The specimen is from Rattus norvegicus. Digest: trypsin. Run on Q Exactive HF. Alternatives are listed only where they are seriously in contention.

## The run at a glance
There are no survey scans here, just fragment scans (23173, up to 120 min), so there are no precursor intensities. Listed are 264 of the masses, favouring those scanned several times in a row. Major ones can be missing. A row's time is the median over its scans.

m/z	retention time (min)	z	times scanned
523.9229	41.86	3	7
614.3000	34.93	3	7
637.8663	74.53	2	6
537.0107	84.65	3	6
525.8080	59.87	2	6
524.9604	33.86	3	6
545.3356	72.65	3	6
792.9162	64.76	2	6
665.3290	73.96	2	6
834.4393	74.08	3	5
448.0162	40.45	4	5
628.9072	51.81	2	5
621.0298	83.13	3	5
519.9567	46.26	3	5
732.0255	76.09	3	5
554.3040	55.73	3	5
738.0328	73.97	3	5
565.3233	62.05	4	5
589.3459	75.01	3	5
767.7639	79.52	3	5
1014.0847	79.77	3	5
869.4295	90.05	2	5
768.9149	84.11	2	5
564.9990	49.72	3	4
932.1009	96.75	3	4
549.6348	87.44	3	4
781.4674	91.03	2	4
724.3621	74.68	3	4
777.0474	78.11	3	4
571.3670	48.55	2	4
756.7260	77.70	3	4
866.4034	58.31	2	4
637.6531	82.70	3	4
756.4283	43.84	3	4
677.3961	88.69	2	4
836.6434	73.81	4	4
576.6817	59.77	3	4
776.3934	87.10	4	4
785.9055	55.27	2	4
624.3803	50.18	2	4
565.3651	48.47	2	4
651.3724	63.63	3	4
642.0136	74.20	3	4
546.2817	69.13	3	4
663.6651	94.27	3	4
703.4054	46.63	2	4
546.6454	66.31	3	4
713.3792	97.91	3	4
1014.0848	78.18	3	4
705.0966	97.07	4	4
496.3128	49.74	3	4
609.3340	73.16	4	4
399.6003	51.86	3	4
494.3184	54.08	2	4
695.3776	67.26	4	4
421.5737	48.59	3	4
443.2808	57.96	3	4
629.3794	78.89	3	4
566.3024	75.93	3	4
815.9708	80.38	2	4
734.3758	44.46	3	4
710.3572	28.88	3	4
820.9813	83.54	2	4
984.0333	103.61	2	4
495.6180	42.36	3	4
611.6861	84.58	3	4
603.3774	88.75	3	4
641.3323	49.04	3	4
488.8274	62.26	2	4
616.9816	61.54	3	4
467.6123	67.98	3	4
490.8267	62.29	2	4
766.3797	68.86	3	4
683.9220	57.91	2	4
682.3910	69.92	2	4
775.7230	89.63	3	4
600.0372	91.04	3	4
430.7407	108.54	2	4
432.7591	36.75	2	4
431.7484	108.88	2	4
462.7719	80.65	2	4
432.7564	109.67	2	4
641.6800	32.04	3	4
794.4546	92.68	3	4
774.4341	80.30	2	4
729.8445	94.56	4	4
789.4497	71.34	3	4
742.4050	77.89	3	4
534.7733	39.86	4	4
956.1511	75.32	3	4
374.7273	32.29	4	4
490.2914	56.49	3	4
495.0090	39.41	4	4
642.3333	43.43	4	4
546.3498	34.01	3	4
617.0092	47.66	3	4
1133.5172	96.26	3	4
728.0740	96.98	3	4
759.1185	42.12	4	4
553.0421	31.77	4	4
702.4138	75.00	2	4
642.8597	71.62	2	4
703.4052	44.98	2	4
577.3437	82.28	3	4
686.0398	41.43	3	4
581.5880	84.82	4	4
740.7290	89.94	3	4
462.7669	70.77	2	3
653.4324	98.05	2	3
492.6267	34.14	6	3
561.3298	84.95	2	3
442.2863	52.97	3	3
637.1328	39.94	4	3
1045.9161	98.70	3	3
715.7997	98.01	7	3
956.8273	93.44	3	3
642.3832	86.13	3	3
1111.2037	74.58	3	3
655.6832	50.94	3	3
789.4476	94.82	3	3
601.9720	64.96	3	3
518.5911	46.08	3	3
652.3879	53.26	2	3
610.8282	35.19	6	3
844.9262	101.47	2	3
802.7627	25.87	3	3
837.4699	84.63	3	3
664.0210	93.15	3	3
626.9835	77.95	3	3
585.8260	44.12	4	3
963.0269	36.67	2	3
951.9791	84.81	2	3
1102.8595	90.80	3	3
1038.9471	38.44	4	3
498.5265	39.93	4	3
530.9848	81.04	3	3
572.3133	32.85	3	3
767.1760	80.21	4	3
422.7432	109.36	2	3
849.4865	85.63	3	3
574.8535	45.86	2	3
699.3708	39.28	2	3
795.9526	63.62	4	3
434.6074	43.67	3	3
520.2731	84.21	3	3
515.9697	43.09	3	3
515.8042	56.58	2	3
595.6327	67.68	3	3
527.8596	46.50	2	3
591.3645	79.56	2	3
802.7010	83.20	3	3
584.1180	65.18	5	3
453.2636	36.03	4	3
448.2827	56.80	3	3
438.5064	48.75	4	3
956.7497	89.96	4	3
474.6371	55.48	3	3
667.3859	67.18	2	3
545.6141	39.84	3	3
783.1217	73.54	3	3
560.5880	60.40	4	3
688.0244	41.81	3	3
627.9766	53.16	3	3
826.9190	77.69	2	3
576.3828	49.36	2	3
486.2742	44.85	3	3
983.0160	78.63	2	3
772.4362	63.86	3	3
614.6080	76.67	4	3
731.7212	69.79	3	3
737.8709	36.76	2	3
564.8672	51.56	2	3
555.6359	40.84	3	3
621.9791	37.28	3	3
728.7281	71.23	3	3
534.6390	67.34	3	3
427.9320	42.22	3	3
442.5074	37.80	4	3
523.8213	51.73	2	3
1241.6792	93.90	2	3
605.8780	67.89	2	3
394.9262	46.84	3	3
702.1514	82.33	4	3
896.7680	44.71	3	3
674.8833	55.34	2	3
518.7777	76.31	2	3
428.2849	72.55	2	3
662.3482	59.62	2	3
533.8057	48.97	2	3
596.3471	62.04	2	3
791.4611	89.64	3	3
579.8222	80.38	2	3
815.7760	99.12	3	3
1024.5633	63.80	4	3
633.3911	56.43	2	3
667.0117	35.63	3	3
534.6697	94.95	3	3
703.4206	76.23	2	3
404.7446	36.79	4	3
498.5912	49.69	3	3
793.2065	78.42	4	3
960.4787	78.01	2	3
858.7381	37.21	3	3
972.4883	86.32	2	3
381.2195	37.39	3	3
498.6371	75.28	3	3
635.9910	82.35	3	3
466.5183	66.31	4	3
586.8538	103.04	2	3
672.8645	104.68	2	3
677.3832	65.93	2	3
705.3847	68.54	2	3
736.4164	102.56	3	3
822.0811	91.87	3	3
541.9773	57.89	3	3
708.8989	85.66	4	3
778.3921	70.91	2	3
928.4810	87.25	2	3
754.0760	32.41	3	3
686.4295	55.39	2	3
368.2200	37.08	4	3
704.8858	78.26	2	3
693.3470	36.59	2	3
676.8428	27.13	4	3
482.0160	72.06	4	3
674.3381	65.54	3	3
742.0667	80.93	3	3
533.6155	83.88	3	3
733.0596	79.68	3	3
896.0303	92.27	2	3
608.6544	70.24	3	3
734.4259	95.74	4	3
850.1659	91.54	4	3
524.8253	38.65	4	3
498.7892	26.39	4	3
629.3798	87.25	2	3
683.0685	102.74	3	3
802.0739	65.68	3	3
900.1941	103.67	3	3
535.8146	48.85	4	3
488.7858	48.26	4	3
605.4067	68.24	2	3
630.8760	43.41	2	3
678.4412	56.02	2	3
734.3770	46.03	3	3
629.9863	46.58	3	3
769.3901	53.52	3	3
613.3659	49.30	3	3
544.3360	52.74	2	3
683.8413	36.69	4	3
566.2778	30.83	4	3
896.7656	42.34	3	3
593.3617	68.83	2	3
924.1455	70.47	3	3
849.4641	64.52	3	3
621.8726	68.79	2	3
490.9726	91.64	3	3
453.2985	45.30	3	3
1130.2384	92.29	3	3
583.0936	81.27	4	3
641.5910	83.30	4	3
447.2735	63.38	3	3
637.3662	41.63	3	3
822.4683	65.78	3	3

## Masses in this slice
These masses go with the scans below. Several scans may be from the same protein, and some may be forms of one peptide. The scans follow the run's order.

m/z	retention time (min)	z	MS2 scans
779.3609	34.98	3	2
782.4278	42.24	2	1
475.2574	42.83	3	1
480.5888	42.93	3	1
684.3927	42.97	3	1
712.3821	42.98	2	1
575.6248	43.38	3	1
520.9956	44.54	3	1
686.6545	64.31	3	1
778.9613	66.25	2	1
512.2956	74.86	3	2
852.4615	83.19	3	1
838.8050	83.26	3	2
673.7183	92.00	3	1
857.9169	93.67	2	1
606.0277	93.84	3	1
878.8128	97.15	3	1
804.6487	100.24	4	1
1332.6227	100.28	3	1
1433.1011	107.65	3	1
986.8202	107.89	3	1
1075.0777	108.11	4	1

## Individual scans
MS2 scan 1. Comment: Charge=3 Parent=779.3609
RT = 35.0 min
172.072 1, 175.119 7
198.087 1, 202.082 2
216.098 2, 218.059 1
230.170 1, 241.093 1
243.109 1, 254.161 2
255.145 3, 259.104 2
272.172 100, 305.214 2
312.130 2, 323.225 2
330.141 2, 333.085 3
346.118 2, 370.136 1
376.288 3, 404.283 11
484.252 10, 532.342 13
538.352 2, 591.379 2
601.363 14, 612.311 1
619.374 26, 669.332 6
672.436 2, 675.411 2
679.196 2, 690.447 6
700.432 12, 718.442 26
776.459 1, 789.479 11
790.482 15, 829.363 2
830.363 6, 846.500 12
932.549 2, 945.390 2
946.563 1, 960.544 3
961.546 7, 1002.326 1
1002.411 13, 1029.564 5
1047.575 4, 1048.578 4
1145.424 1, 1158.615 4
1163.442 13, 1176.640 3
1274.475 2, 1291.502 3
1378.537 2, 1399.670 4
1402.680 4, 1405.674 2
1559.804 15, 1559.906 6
Interpreted peaks: int. GN (172.072), y1 (175.119), int. QS-H2O (198.087), int. NS (202.082), int. QS (216.098), int. C[Carbamidomethyl]G (218.059), int. GNS-H2O (241.093), int. AGN (243.109), y2-H2O (254.161), y2-NH3 (255.145), int. GNS (259.104), y2 (272.172), tag ion (305.214), int. NSQ-H2O (312.130), int. NSQ (330.141), int. C[Carbamidomethyl]GD (333.085), int. QC[Carbamidomethyl]G (346.118), a1 (376.288), b1 (404.283), y4 (484.252), b2 (532.342), a3 (591.379), b3-H2O (601.363), y5 (612.311), b3 (619.374), y6 (669.332), a4 (690.447), b4-H2O (700.432), b4 (718.442), b5 (789.479), y7 (829.363), b6 (846.500), a7 (932.549), b7 (960.544), b8-H2O (1029.564), b8 (1047.575), b8 iso1 (1048.578), b9-NH3 (1158.615)
Candidate: [TMTpro]-VQSVAGNSQC[Carbamidomethyl]GDC[Carbamidomethyl]GQPDPR (confidence 99%)
Source protein: Arf-GAP with coiled-coil, ANK repeat and PH domain-containing protein (Acap3, A0A8I6A5L6)

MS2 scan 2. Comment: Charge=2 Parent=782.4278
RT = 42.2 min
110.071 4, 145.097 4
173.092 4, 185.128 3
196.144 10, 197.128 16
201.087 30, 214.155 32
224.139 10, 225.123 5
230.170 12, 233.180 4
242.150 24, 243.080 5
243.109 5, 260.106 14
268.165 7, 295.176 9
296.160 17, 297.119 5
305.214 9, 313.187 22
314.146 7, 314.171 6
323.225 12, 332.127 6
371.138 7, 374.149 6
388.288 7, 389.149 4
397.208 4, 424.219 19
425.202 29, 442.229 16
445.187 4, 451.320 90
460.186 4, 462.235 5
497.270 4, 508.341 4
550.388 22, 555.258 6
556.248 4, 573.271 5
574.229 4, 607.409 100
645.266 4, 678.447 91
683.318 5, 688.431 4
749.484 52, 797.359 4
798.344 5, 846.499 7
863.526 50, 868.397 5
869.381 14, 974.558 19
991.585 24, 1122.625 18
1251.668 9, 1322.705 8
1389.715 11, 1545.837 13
Interpreted peaks: int. AE-CO (173.092), int. LA (185.128), int. AE (201.087), a2 (214.155), b2-H2O (224.139), b2-NH3 (225.123), b2 (242.150), int. QN (243.109), int. MQ (260.106), b3-H2O (295.176), b3-NH3 (296.160), tag ion (305.214), b3 (313.187), int. QNA (314.146), int. LAE (314.171), int. AEM (332.127), int. EMQ-H2O (371.138), int. MQN (374.149), int. EMQ (389.149), b4-H2O (424.219), b4-NH3 (425.202), b4 (442.229), int. MQNA (445.187), y1 (451.320), int. AEMQ (460.186), y2 (550.388), b5-H2O (555.258), b5-NH3 (556.248), b5 (573.271), y3 (607.409), y4 (678.447), b6-H2O (683.318), y5 (749.484), b7-H2O (797.359), b7-NH3 (798.344), y6-NH3 (846.499), y6 (863.526), b8-H2O (868.397), b8-NH3 (869.381), y7-NH3 (974.558), y7 (991.585), y8 (1122.625), y9 (1251.668), y10 (1322.705)
Candidate: QLAEMQNAAGVK[TMTpro] (confidence 99%)
Source protein: Neurexin-3 (Nrxn3, Q07310)

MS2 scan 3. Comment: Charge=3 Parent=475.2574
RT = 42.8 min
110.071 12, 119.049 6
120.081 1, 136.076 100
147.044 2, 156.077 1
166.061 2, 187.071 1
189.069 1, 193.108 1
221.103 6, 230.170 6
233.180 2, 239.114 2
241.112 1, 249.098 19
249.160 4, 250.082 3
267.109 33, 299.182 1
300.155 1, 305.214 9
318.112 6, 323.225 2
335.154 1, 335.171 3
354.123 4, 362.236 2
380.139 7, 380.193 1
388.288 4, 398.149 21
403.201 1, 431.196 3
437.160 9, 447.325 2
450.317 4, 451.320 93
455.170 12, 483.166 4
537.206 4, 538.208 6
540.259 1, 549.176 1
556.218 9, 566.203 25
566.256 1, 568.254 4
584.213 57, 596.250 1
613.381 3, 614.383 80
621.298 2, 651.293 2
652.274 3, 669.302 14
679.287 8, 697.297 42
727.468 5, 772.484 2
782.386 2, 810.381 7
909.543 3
Interpreted peaks: immonium H (110.071), immonium Y (136.076), int. GE (187.071), int. MG (189.069), a2 (239.114), b2-H2O (249.098), b2 (267.109), y2-NH3^2 (299.182), int. GEI (300.155), tag ion (305.214), int. MGE (318.112), b3-H2O (380.139), b3 (398.149), int. MGEI (431.196), b4-H2O (437.160), y1 (451.320), b4 (455.170), a5 (556.218), b5-H2O (566.203), b5 (584.213), y2 (614.383), a6 (669.302), b6-H2O (679.287), b6 (697.297), y3 (727.468), a7 (782.386), b7 (810.381)
Candidate: EHMGEILYK[TMTpro] (confidence 99%)
Source protein: V-type proton ATPase catalytic subunit A (Atp6v1a, A0A1W2Q641)

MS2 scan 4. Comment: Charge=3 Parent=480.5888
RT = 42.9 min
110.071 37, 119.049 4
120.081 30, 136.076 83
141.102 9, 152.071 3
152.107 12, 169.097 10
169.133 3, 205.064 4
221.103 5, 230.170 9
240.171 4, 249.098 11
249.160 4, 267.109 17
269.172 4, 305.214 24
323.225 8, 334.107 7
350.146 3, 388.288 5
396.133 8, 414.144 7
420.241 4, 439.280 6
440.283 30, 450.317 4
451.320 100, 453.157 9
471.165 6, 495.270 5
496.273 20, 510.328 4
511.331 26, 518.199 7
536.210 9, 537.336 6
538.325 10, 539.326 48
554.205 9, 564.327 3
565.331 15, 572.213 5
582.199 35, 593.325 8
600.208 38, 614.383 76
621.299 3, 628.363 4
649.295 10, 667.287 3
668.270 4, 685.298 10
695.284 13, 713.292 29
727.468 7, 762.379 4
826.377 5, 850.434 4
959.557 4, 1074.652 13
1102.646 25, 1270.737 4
Against scan 3, the neutral mass is about 15.99 Da heavier. Recurring here: scan 3's b2, y1, y2 and y3. Shifted by that mass: scan 3's b3 to 414.144, b4 to 471.165, b5 to 600.208, b6 to 713.292, b7 to 826.377.
Interpreted peaks: immonium H (110.071), immonium Y (136.076), int. M[Oxidation]G (205.064), b2-H2O (249.098), b2 (267.109), tag ion (305.214), int. M[Oxidation]GE (334.107), b3-CH4SO (350.146), b3-H2O (396.133), b3 (414.144), y1 (451.320), b4-H2O (453.157), b4 (471.165), b5-CH4SO (536.210), a5 (572.213), b5-H2O (582.199), b5 (600.208), y2 (614.383), b6-CH4SO (649.295), a6 (685.298), b6-H2O (695.284), b6 (713.292), y3 (727.468), b7-CH4SO (762.379), b7 (826.377)
Candidate: EHM[Oxidation]GEILYK[TMTpro] (confidence 99%)
Source protein: V-type proton ATPase catalytic subunit A (Atp6v1a, A0A1W2Q641)

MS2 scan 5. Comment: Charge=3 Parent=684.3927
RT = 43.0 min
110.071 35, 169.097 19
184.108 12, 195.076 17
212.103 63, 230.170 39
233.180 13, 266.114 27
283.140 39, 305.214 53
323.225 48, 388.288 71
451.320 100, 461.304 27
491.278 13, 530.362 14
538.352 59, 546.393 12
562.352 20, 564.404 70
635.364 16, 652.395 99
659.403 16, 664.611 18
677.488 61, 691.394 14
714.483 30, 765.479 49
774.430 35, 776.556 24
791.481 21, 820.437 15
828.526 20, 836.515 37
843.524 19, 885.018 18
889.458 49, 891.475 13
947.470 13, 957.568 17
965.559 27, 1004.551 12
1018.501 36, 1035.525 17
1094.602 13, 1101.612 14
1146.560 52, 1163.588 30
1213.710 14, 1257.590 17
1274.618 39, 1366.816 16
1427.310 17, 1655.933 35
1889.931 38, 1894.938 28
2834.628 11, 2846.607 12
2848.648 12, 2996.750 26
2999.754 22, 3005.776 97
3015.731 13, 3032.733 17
Interpreted peaks: a2 (184.108), b2-NH3 (195.076), b2 (212.103), b3-NH3 (266.114), b3 (283.140), tag ion (305.214), y1 (451.320), y2 (538.352), y3-NH3 (635.364), y3 (652.395), int. K[TMTpro]EE (691.394), int. PALK[TMTpro] (714.483), y4 (765.479), int. K[TMTpro]EEE (820.437), b5 (828.526), y5 (836.515), int. PALK[TMTpro]E (843.524), y10^2 (885.018), b6 (957.568), y6 (965.559), y7 (1094.602), y9 (1655.933)
Candidate: NPALK[TMTpro]EEEALNSK[TMTpro] (confidence 99%)
Source protein: CST complex subunit STN1 (Stn1, Q6AYD2)

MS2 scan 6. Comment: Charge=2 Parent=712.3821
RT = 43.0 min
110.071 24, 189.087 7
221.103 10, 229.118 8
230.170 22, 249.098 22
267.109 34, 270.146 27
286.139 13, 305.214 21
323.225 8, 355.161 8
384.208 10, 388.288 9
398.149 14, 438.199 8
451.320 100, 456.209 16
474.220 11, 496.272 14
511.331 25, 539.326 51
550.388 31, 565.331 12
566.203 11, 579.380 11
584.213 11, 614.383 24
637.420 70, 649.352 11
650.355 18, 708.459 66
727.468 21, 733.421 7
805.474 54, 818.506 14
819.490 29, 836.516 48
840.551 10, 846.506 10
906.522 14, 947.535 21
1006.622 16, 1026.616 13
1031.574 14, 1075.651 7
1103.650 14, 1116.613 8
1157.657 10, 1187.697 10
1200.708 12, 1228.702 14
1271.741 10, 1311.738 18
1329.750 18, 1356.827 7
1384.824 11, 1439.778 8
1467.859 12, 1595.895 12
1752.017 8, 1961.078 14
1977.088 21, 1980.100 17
Same neutral mass as scan 3, at another charge and at about the same time. Recurring here: that scan's b2, b3, b5, y1, y2 and y3.
Interpreted peaks: immonium H (110.071), b2-H2O (249.098), b2 (267.109), tag ion (305.214), b3 (398.149), y1 (451.320), b5-H2O (566.203), b5 (584.213), y2 (614.383), y3 (727.468), y4 (840.551), y6 (1026.616), y7 (1157.657)
Candidate: EHMGEILYK[TMTpro] (confidence 99%)
Source protein: V-type proton ATPase catalytic subunit A (Atp6v1a, A0A1W2Q641)

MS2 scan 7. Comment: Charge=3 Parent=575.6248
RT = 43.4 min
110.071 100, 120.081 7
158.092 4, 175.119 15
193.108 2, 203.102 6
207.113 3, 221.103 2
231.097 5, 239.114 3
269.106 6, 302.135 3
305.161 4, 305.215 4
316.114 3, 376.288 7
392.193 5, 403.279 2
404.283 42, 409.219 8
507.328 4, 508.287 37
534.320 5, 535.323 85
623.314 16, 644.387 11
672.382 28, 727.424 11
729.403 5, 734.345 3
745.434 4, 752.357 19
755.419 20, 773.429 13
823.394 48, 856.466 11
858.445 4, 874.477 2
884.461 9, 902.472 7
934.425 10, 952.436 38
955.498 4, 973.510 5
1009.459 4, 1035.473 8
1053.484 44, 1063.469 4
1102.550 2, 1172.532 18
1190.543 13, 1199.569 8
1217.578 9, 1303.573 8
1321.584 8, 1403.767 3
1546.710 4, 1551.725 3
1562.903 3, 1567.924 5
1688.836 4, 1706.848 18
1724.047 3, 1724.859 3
Interpreted peaks: immonium H (110.071), immonium F (120.081), y1-NH3 (158.092), y1 (175.119), int. TE-CO (203.102), int. HT-H2O (221.103), int. TE (231.097), int. HT (239.114), int. MH (269.106), int. TEA (302.135), y2-NH3 (305.161), tag ion (305.215), int. AED (316.114), a1 (376.288), y3-NH3 (392.193), b1 (404.283), y3 (409.219), a2 (507.328), y4 (508.287), b2 (535.323), y5 (623.314), a3 (644.387), b3 (672.382), y6-H2O (734.345), a4 (745.434), y6 (752.357), b4-H2O (755.419), b4 (773.429), y7 (823.394), a5 (874.477), b5-H2O (884.461), b5 (902.472), y8-H2O (934.425), y8 (952.436), b6-H2O (955.498), b6 (973.510), y9-H2O (1035.473), y9 (1053.484), b7 (1102.550), y10-H2O (1172.532), y10 (1190.543), b8-H2O (1199.569), b8 (1217.578), y11-H2O (1303.573), y11 (1321.584), parent (1724.859)
Candidate: [TMTpro]-VMHTEAEDVSFR (confidence 99%)
Source protein: Neurexin-3 (Nrxn3, Q07310)

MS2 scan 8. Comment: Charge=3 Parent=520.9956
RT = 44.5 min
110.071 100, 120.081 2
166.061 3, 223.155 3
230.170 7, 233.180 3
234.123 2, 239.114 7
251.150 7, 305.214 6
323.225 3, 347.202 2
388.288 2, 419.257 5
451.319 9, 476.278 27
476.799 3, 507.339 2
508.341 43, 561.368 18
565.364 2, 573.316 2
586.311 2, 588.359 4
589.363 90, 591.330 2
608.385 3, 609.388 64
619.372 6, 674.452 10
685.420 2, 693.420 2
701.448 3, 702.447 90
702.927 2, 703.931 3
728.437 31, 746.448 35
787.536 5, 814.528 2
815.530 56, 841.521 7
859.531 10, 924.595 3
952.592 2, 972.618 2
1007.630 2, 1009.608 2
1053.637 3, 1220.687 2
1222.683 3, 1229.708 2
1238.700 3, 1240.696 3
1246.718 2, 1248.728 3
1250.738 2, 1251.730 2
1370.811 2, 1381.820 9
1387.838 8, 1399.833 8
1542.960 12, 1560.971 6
Interpreted peaks: immonium H (110.071), int. LH-CO (223.155), int. HT (239.114), int. LH (251.150), tag ion (305.214), b1 (419.257), y1 (451.319), b2 (476.278), b6^2 (476.799), y2 (508.341), a3 (561.368), b3 (589.363), y3 (609.388), a4 (674.452), b4-NH3 (685.420), b4 (702.447), y4-H2O (728.437), y4 (746.448), a5 (787.536), b5 (815.530), y5-H2O (841.521), y5 (859.531), a6 (924.595), b6 (952.592), y6 (972.618), b7 (1053.637), parent (1560.971)
Candidate: [TMTpro]-NGLILHTGK[TMTpro] (confidence 99%)
Source protein: Neurexin-3 (Nrxn3, Q07310)

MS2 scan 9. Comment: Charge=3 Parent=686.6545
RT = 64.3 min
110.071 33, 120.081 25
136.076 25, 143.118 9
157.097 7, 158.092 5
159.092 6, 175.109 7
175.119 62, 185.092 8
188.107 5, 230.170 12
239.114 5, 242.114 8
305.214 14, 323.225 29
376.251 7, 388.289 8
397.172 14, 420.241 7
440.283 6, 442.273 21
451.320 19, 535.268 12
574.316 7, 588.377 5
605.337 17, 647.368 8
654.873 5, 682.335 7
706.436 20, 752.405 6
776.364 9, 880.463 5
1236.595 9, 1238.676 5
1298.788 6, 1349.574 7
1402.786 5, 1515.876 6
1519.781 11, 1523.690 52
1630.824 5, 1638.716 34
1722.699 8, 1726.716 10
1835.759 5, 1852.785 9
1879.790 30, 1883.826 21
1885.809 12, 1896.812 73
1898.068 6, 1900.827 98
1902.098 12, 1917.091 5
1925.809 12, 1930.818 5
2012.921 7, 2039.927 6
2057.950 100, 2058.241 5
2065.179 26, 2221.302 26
Interpreted peaks: none made
Candidate: unidentified

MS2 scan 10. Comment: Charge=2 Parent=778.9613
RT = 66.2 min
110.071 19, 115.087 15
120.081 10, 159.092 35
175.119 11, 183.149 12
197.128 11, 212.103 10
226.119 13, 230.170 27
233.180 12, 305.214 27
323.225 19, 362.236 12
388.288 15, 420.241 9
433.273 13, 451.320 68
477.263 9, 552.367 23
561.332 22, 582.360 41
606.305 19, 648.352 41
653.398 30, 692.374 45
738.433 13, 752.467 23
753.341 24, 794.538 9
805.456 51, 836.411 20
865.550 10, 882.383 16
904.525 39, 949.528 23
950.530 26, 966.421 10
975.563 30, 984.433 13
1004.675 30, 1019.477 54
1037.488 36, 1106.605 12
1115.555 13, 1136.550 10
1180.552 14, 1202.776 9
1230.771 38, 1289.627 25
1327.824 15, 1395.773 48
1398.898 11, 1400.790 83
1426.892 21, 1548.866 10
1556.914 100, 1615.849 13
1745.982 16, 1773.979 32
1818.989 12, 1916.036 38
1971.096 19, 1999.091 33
Interpreted peaks: tag ion (305.214), b1 (362.236), b2 (433.273), y1 (451.320), b3 (561.332), y2 (582.360), y3 (653.398), b4 (692.374), y4 (752.467), b5 (805.456), y5 (865.550), b6 (904.525), b7 (975.563), b8 (1106.605), parent (1556.914)
Candidate: [TMTpro]-GAQMIVAMK[TMTpro] (confidence 99%)
Source protein: Protein-serine O-palmitoleoyltransferase porcupine (Porcn, A0A8I5Y6B0)

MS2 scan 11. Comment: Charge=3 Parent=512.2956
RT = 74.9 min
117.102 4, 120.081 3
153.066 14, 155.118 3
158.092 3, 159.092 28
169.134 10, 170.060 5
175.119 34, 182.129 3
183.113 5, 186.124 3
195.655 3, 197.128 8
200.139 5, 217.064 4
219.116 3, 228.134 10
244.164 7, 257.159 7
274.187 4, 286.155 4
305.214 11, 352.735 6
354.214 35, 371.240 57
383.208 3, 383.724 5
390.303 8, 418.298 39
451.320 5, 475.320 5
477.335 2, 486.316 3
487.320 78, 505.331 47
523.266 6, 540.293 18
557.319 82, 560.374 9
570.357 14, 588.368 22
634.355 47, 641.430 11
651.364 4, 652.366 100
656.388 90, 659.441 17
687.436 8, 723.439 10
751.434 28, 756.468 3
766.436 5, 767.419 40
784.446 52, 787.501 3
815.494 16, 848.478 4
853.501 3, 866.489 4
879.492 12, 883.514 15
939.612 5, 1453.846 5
Interpreted peaks: y1-NH3 (158.092), immonium W (159.092), int. PV-CO (169.134), y1 (175.119), y3^2 (186.124), int. PV (197.128), int. VQ-CO (200.139), int. VQ (228.134), y2-NH3 (257.159), y2 (274.187), int. VW (286.155), tag ion (305.214), y3-NH3 (354.214), y3 (371.240), int. VWP (383.208), a1 (390.303), b1 (418.298), a2 (477.335), b2-H2O (487.320), b2 (505.331), y4-NH3 (540.293), y4 (557.319), b3-CH4SO (588.368), b3-H2O (634.355), b3 (652.366), y5 (656.388), b4-CH4SO (687.436), a4 (723.439), b4 (751.434), y6-NH3 (767.419), y6 (784.446), b5-CH4SO (815.494), y7-NH3 (866.489), b5 (879.492), y7 (883.514)
Candidate: [TMTpro]-LSM[Oxidation]VQVWPVR (confidence 99%)
Source protein: V-type proton ATPase catalytic subunit A (Atp6v1a, A0A1W2Q641)

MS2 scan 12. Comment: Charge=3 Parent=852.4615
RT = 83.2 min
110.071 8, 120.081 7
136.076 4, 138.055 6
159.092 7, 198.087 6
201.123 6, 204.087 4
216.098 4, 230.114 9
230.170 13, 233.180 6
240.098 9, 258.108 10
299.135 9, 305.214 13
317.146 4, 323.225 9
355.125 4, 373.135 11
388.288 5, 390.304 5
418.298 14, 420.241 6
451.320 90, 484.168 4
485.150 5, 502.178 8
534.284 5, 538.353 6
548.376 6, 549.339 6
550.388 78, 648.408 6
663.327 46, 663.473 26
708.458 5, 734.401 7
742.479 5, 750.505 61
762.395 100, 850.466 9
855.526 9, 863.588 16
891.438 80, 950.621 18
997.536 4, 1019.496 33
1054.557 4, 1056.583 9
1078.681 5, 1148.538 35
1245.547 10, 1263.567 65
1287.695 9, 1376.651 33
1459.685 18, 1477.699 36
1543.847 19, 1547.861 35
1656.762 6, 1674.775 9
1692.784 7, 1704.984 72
Interpreted peaks: int. QS-H2O (198.087), int. SL (201.123), int. QS (216.098), int. TQ (230.114), int. EQ-H2O (240.098), int. EQ (258.108), int. TQS-H2O (299.135), tag ion (305.214), int. TQS (317.146), int. QED-H2O (355.125), int. QED (373.135), b1 (420.241), y1 (451.320), int. EQED (502.178), b2 (534.284), y2 (550.388), b3 (663.327), y3 (663.473), a4 (734.401), y4 (750.505), b4 (762.395), y5 (863.588), b5 (891.438), y6 (950.621), b6 (1019.496), y7 (1078.681), b7 (1148.538), b8-H2O (1245.547), b8 (1263.567), b9 (1376.651), b10-H2O (1459.685), b10 (1477.699), b12-H2O (1674.775), b12 (1692.784)
Candidate: [TMTpro]-DNEVEQEDLTQSLSLVK[TMTpro] (confidence 99%)
Source protein: A-kinase anchor protein 13 (Akap13, F1M3G7)
Likely also present: [TMTpro]-IMVSDFGLSK[TMTpro], charge 2, m/z 853.00; its peaks: y2 (538.353), b2 (549.339), b3 (648.408), y4 (708.458), b5 (850.466), y5 (855.526), b6 (997.536), b7 (1054.557), y9 (1287.695)

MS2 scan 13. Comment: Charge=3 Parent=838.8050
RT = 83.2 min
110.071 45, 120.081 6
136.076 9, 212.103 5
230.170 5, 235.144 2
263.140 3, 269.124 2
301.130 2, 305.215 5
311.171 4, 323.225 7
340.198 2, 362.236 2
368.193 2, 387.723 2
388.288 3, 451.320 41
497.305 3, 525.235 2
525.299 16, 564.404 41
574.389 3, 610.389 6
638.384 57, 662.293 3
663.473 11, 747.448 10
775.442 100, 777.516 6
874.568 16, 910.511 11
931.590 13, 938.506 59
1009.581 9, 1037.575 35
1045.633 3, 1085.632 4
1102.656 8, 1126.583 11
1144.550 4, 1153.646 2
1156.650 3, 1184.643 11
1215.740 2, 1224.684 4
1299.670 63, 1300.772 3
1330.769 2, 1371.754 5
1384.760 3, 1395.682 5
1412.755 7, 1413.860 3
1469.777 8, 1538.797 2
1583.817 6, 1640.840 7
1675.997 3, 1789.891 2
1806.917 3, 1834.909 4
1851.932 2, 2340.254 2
Interpreted peaks: immonium H (110.071), immonium F (120.081), immonium Y (136.076), int. PN (212.103), int. YV-CO (235.144), int. YV (263.140), int. NGP (269.124), int. HY (301.130), tag ion (305.215), int. PNV (311.171), b1 (362.236), int. GPNV (368.193), y1 (451.320), a2 (497.305), int. YVFD (525.235), b2 (525.299), y2 (564.404), a3 (610.389), b3 (638.384), y3 (663.473), a4 (747.448), b4 (775.442), y4 (777.516), y5 (874.568), a5 (910.511), y6 (931.590), b5 (938.506), a6 (1009.581), b6 (1037.575), y7 (1045.633), y8-NH3 (1085.632), y8 (1102.656), a7 (1156.650), b7 (1184.643), y9 (1215.740), b8 (1299.670), y10 (1330.769), a9 (1384.760), b9 (1412.755), b10 (1469.777), b11 (1583.817), b12 (1640.840), b14-NH3 (1834.909), b14 (1851.932)
Candidate: [TMTpro]-GYIHYVFDLGNGPNVIK[TMTpro] (confidence 99%)
Source protein: Neurexin-3 (Nrxn3, Q07310)

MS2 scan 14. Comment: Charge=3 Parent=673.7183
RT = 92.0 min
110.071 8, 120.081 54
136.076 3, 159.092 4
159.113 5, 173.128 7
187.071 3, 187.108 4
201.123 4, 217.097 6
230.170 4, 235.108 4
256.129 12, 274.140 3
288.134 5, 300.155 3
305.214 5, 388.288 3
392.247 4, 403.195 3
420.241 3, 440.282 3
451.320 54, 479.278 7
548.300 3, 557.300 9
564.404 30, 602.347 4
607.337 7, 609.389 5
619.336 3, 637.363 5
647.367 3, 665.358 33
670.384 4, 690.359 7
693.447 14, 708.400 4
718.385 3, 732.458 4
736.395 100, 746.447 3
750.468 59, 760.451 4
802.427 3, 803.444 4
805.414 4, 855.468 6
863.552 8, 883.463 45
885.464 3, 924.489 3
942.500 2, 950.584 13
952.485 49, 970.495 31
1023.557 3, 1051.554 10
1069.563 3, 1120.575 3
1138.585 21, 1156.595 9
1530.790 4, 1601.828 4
Interpreted peaks: immonium F (120.081), immonium W (159.092), int. SV-CO (159.113), int. SL-CO (173.128), int. GE (187.071), int. SV (187.108), int. SL (201.123), int. FS-H2O (217.097), int. FS (235.108), int. SVS-H2O (256.129), int. SVS (274.140), int. LGE (300.155), tag ion (305.214), b1 (392.247), y1 (451.320), b2 (479.278), y2 (564.404), a3 (637.363), b3 (665.358), y3 (693.447), a4 (708.400), b4-H2O (718.385), y4-H2O (732.458), b4 (736.395), y4 (750.468), a5 (855.468), y5 (863.552), b5 (883.463), a6 (942.500), y6 (950.584), b6-H2O (952.485), b6 (970.495), b7-H2O (1051.554), b7 (1069.563), b8-H2O (1138.585), b8 (1156.595)
Candidate: [TMTpro]-SSWAFSVSLGELK[TMTpro] (confidence 99%)
Source protein: TBC1 domain family member 17 (Tbc1d17, A6JAS9)

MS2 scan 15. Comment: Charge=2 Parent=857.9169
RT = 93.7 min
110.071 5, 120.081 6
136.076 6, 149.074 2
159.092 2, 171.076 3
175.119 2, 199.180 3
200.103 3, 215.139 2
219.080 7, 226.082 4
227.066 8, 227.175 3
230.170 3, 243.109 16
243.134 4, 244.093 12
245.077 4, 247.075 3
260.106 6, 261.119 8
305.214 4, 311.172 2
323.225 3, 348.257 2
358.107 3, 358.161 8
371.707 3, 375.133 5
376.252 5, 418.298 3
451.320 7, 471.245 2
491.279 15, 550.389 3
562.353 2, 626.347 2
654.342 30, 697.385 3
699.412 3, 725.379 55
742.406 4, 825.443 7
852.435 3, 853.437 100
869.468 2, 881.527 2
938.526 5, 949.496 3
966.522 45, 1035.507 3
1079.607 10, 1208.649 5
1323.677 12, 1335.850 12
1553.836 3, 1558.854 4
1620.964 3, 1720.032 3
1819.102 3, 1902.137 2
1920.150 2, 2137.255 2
Interpreted peaks: immonium Y (136.076), int. LL-CO (199.180), int. AQ (200.103), int. LE-CO (215.139), int. DM-CO (219.080), int. ED-H2O (227.066), int. LL (227.175), y2-H2O (243.109), int. LE (243.134), y2-NH3 (244.093), int. ED (245.077), int. DM (247.075), int. MQ (260.106), y2 (261.119), tag ion (305.214), a1 (348.257), int. LED (358.161), y3-NH3 (375.133), b1 (376.252), int. LLED (471.245), b2 (491.279), a3 (626.347), b3 (654.342), a4 (697.385), b4 (725.379), a5 (825.443), b5 (853.437), a6 (938.526), b6-NH3 (949.496), b6 (966.522), b7 (1079.607), b8 (1208.649), b9 (1323.677)
Candidate: [TMTpro]-ADYAQLLEDMQN (confidence 99%)
Source protein: V-type proton ATPase catalytic subunit A (Atp6v1a, A0A1W2Q641)

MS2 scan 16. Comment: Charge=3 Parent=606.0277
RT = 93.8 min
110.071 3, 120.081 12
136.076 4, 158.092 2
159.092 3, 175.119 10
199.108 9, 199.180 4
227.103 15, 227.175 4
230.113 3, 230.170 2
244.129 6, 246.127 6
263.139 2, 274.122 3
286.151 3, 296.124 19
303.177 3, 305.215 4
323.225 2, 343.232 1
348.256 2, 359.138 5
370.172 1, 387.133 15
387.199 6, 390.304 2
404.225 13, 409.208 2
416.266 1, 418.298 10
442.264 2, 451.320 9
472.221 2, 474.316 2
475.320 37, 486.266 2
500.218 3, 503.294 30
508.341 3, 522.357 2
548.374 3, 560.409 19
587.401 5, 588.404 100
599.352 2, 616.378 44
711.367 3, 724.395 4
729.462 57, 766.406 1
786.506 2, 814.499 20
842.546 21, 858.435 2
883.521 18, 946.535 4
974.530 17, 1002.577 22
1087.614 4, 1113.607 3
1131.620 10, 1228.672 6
Interpreted peaks: y1-NH3 (158.092), y1 (175.119), int. PE-CO (199.108), int. IL-CO (199.180), int. PE (227.103), int. IL (227.175), int. TQ (230.113), int. C[Carbamidomethyl]I-CO (246.127), int. C[Carbamidomethyl]I (274.122), y2-NH3 (286.151), y2 (303.177), tag ion (305.215), int. PEC[Carbamidomethyl] (387.133), y3-NH3 (387.199), a1 (390.304), y3 (404.225), b1 (418.298), int. LVTQ (442.264), b2 (475.320), y4-NH3 (486.266), int. IPEC[Carbamidomethyl] (500.218), y4 (503.294), a3 (560.409), b3 (588.404), y5-NH3 (599.352), y5 (616.378), y6 (729.462), a5 (786.506), b5 (814.499), y7 (842.546), a6 (946.535), b6 (974.530), y8 (1002.577), b7 (1087.614), y9-H2O (1113.607), y9 (1131.620), y10 (1228.672)
Candidate: [TMTpro]-LGIPEC[Carbamidomethyl]ILLVTQR (confidence 99%)
Source protein: A-kinase anchor protein 13 (Akap13, F1M3G7)

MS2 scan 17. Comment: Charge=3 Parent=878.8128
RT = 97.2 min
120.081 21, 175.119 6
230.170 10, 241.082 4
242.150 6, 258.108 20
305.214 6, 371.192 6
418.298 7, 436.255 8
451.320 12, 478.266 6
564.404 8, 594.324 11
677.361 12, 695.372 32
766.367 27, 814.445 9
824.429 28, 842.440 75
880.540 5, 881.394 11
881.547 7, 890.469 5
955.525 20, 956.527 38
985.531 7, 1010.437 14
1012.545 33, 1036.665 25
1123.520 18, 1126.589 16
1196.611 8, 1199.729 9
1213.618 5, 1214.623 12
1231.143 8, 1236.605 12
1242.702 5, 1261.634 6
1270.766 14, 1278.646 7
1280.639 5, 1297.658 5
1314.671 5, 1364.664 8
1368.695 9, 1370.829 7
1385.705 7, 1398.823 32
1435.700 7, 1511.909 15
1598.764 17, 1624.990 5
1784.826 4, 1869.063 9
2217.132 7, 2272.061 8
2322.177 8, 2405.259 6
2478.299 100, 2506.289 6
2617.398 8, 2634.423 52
Interpreted peaks: immonium F (120.081), y1 (175.119), tag ion (305.214), b1 (418.298), y6 (766.367), y7 (881.394), y8 (1010.437), b4 (1036.665), y9 (1123.520), b5 (1199.729), y10 (1236.605), b6 (1270.766), y11 (1364.664), a7 (1370.829), b7 (1398.823), y12 (1435.700), b8 (1511.909), y13 (1598.764), b9 (1624.990), y15 (1784.826), b11 (1869.063), y16 (2217.132), parent (2634.423)
Candidate: [TMTpro]-IK[TMTpro]ADYAQLLEDMQNAFR (confidence 99%)
Source protein: V-type proton ATPase catalytic subunit A (Atp6v1a, A0A1W2Q641)

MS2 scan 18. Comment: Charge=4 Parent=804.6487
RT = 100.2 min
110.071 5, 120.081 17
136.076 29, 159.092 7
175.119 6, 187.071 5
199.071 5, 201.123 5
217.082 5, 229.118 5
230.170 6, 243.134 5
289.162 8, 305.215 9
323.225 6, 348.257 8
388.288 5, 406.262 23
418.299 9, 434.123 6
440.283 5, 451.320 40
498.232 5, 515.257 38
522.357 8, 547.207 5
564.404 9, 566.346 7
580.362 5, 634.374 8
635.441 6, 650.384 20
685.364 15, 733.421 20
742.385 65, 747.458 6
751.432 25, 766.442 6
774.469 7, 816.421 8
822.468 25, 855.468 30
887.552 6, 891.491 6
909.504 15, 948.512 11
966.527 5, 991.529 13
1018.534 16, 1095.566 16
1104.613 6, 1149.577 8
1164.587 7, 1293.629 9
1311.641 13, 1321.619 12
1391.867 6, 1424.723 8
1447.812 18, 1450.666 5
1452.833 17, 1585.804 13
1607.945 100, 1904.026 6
Interpreted peaks: immonium F (120.081), immonium Y (136.076), y1 (175.119), int. GE (187.071), int. ES-H2O (199.071), int. LD-CO (201.123), int. ES (217.082), int. LD (229.118), int. EI (243.134), y2 (289.162), tag ion (305.215), b1 (406.262), y4-NH3 (498.232), y4 (515.257), b3 (650.384), y6 (685.364), b4-H2O (733.421), y7 (742.385), b4 (751.432), b5 (822.468), y8 (855.468), b6-H2O (891.491), b6 (909.504), b7-H2O (948.512), b7 (966.527), y9 (1018.534), b8 (1095.566), y10 (1149.577), b9-H2O (1164.587), b10-H2O (1293.629), b10 (1311.641), y12 (1321.619), b11 (1424.723), y13 (1450.666)
Candidate: [TMTpro]-TPFTASGESEILDLEGDMYLGGLPENR (confidence 99%)
Source protein: Neurexin-3 (Nrxn3, Q07310) (or a close relative)

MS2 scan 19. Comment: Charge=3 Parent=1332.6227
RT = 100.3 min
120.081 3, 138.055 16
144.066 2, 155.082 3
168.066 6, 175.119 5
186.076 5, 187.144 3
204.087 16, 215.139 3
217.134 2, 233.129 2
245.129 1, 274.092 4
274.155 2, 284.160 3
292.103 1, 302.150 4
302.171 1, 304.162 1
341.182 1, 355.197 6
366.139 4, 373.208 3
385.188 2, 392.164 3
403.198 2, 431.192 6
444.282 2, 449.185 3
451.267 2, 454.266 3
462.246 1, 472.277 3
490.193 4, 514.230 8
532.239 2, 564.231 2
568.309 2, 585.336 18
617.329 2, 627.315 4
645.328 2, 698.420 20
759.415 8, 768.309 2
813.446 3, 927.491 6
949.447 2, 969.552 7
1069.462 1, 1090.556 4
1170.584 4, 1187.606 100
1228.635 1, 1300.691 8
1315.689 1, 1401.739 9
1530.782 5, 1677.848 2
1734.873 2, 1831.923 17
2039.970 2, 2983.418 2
Interpreted peaks: immonium F (120.081), int. GP (155.082), y1 (175.119), a2 (187.144), b2 (215.139), int. PF-CO (217.134), int. PF (245.129), b3-H2O (284.160), int. FGP (302.150), b3 (302.171), y2 (304.162), b4-H2O (355.197), b4 (373.208), int. PFM[Oxidation] (392.164), int. PGFE (431.192), a5 (444.282), int. GPFM[Oxidation] (449.185), b5-H2O (454.266), b5 (472.277), int. PYND (490.193), int. PGFET (532.239), int. PTSYD (564.231), y5-NH3 (568.309), y5 (585.336), int. PGFETI (645.328), y6 (698.420), y7 (813.446), y8 (927.491), b10 (949.447), y9 (1090.556), y10-NH3 (1170.584), y10 (1187.606), y11 (1300.691), y12 (1401.739), y13 (1530.782), y14 (1677.848), y15 (1734.873), y16 (1831.923), y27-CH4SO (2983.418)
Candidate: TLSAVSSSTDPTSYDGFGPFM[Oxidation]PGFETIPYNDLPALER (confidence 80%); or TLSAVSSSTDP[Oxidation]TSYDGFGPFMPGFETIPYNDLPALER (confidence 5%); or TLSAVSSSTDPTSYDGFGP[Oxidation]FMPGFETIPYNDLPALER (confidence 5%)
Source protein: Ornithine aminotransferase, mitochondrial (Oat, P04182)

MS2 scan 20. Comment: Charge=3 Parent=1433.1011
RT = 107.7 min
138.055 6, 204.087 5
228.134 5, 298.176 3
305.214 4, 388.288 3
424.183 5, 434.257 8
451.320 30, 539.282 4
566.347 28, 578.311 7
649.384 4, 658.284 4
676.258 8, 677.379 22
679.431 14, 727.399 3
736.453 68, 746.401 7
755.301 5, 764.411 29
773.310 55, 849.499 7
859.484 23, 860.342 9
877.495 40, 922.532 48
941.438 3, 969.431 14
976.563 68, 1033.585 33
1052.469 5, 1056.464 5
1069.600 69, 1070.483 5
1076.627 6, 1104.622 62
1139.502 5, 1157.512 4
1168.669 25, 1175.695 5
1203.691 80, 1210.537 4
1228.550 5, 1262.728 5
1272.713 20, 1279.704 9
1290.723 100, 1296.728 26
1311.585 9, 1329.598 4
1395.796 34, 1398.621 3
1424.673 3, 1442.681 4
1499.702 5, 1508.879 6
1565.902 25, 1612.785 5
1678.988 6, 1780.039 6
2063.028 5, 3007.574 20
Interpreted peaks: int. VQ (228.134), int. PVT (298.176), tag ion (305.214), int. PPGGD (424.183), b1 (434.257), y1 (451.320), y2 (566.347), b3 (578.311), a4 (649.384), b4 (677.379), y3 (679.431), y4 (736.453), b5-H2O (746.401), b5 (764.411), a6 (849.499), b6-H2O (859.484), b6 (877.495), y5 (922.532), b7 (976.563), b8 (1033.585), y6 (1069.600), a9 (1076.627), b9 (1104.622), y7 (1168.669), a10 (1175.695), b10 (1203.691), a11 (1262.728), b11-H2O (1272.713), y8-NH3 (1279.704), b11 (1290.723), y8 (1296.728), y9 (1395.796), y10 (1508.879), y11 (1565.902), y12 (1678.988), y13 (1780.039), b19 (2063.028), y26 (3007.574)
Candidate: [TMTpro]-EGSVSIVGAVSPPGGDFSDPVTSATLGIVQVFWGLDK[TMTpro] (confidence 99%)
Source protein: V-type proton ATPase catalytic subunit A (Atp6v1a, A0A1W2Q641)

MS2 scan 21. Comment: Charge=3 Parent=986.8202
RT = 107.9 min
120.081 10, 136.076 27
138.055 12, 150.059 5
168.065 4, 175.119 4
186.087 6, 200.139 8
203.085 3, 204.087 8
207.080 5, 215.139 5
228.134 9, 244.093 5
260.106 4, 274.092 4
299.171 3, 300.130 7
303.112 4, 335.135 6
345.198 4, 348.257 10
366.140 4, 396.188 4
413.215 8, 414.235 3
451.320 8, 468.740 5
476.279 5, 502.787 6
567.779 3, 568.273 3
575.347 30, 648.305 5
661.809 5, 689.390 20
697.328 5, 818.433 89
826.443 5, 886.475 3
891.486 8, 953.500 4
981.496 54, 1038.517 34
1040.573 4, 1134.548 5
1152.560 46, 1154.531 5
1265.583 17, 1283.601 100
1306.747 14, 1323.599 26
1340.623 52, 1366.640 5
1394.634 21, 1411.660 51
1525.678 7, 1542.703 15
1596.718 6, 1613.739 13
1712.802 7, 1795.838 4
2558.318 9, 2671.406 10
Interpreted peaks: immonium Y (136.076), y1 (150.059), int. GQ (186.087), int. NL-CO (200.139), int. AM (203.085), y2 (207.080), int. TL (215.139), int. NL (228.134), int. NE (244.093), int. MGA (260.106), int. LGQ (299.171), int. GQN (300.130), int. GNM (303.112), int. YGN (335.135), int. LGQN (413.215), int. TLAQ (414.235), b3 (476.279), b4 (575.347), b5 (689.390), b6 (818.433), a7 (953.500), b7 (981.496), b8 (1038.517), b9-H2O (1134.548), b9 (1152.560), b10-H2O (1265.583), b10 (1283.601), b11-NH3 (1323.599), b11 (1340.623), b12-NH3 (1394.634), b12 (1411.660), b13-NH3 (1525.678), b13 (1542.703), b14-NH3 (1596.718), b14 (1613.739), b15 (1712.802), b16-H2O (1795.838)
Candidate: [TMTpro]-GGGVNEYGNMGAMAVTLAQTLGQNLGM (confidence 99%)
Source protein: ADAM metallopeptidase domain 11 (Adam11, D4A6U1)

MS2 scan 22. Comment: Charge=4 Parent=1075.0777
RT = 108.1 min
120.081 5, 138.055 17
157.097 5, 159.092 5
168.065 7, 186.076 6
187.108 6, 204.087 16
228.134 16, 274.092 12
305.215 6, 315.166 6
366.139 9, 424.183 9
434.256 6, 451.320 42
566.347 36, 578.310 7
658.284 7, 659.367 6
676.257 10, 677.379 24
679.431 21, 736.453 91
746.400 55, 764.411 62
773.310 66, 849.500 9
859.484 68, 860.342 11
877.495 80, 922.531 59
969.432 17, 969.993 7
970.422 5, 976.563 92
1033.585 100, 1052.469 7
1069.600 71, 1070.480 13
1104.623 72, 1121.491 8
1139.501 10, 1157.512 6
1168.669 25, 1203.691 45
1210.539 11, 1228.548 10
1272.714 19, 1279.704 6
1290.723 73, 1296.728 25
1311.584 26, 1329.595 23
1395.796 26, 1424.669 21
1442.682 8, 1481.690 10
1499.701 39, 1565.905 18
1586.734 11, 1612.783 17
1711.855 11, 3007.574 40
The same neutral mass as scan 20, in a different charge state and at about the same time. Shared peaks include that scan's y4, y5, y6, y7, y8, y9, y11 and y26.
Interpreted peaks: immonium F (120.081), int. VG (157.097), immonium W (159.092), int. SV (187.108), int. VQ (228.134), tag ion (305.215), int. GAVS (315.166), int. PPGGD (424.183), b1 (434.256), y1 (451.320), y2 (566.347), b3 (578.310), b4-H2O (659.367), b4 (677.379), y3 (679.431), y4 (736.453), b5-H2O (746.400), b5 (764.411), a6 (849.500), b6-H2O (859.484), b6 (877.495), y5 (922.531), b7 (976.563), b8 (1033.585), y6 (1069.600), b9 (1104.623), y7 (1168.669), b10 (1203.691), b11-H2O (1272.714), y8-NH3 (1279.704), b11 (1290.723), y8 (1296.728), y9 (1395.796), y11 (1565.905), y26 (3007.574)
Candidate: [TMTpro]-EGSVSIVGAVSPPGGDFSDPVTSATLGIVQVFWGLDK[TMTpro] (confidence 99%)
Source protein: V-type proton ATPase catalytic subunit A (Atp6v1a, A0A1W2Q641)

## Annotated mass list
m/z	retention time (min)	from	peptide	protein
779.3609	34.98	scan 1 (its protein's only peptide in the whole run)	[TMTpro]-VQSVAGNSQC[Carbamidomethyl]GDC[Carbamidomethyl]GQPDPR	Acap3 (rests on one peptide)
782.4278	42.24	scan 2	QLAEMQNAAGVK[TMTpro]	Nrxn3
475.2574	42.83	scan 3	EHMGEILYK[TMTpro]	Atp6v1a
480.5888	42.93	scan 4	EHM[Oxidation]GEILYK[TMTpro]	Atp6v1a
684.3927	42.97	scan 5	NPALK[TMTpro]EEEALNSK[TMTpro]	Stn1
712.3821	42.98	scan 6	EHMGEILYK[TMTpro]	Atp6v1a
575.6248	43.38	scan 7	[TMTpro]-VMHTEAEDVSFR	Nrxn3
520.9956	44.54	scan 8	[TMTpro]-NGLILHTGK[TMTpro]	Nrxn3
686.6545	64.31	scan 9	unlabelled	-
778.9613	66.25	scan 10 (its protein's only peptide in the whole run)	[TMTpro]-GAQMIVAMK[TMTpro]	Porcn (rests on one peptide)
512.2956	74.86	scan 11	[TMTpro]-LSM[Oxidation]VQVWPVR	Atp6v1a
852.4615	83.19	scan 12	[TMTpro]-DNEVEQEDLTQSLSLVK[TMTpro]	Akap13
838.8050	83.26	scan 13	[TMTpro]-GYIHYVFDLGNGPNVIK[TMTpro]	Nrxn3
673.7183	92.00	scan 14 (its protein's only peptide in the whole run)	[TMTpro]-SSWAFSVSLGELK[TMTpro]	Tbc1d17 (rests on one peptide)
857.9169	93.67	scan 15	[TMTpro]-ADYAQLLEDMQN	Atp6v1a
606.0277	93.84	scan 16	[TMTpro]-LGIPEC[Carbamidomethyl]ILLVTQR	Akap13
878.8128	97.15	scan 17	[TMTpro]-IK[TMTpro]ADYAQLLEDMQNAFR	Atp6v1a
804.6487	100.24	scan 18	[TMTpro]-TPFTASGESEILDLEGDMYLGGLPENR	Nrxn3 (or a close relative)
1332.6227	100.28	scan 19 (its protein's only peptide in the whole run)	TLSAVSSSTDPTSYDGFGPFM[Oxidation]PGFETIPYNDLPALER (site uncertain)	Oat (rests on one peptide)
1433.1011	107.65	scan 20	[TMTpro]-EGSVSIVGAVSPPGGDFSDPVTSATLGIVQVFWGLDK[TMTpro]	Atp6v1a
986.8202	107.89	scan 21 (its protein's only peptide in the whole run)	[TMTpro]-GGGVNEYGNMGAMAVTLAQTLGQNLGM	Adam11 (rests on one peptide)
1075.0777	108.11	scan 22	[TMTpro]-EGSVSIVGAVSPPGGDFSDPVTSATLGIVQVFWGLDK[TMTpro]	Atp6v1a

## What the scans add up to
- Scans 2, 7, 8, 13 and 18: 5 peptides of Neurexin-3 (Nrxn3, Q07310). These scans cover residues 297-305, 567-593, 629-640, 705-716 and 930-946 of its 1578 residues. 1 of the peptides could also come from a close relative.
- Scans 3, 4, 6, 11, 15, 17, 20 and 22: 5 peptides of V-type proton ATPase catalytic subunit A (Atp6v1a, A0A1W2Q641). These scans cover residues 249-258, 447-483, 618-626 and 643-659 of its 663 residues.
- Scans 12 and 16: 2 peptides of A-kinase anchor protein 13 (Akap13, F1M3G7). These scans cover residues 2099-2111 and 2128-2144 of its 2760 residues.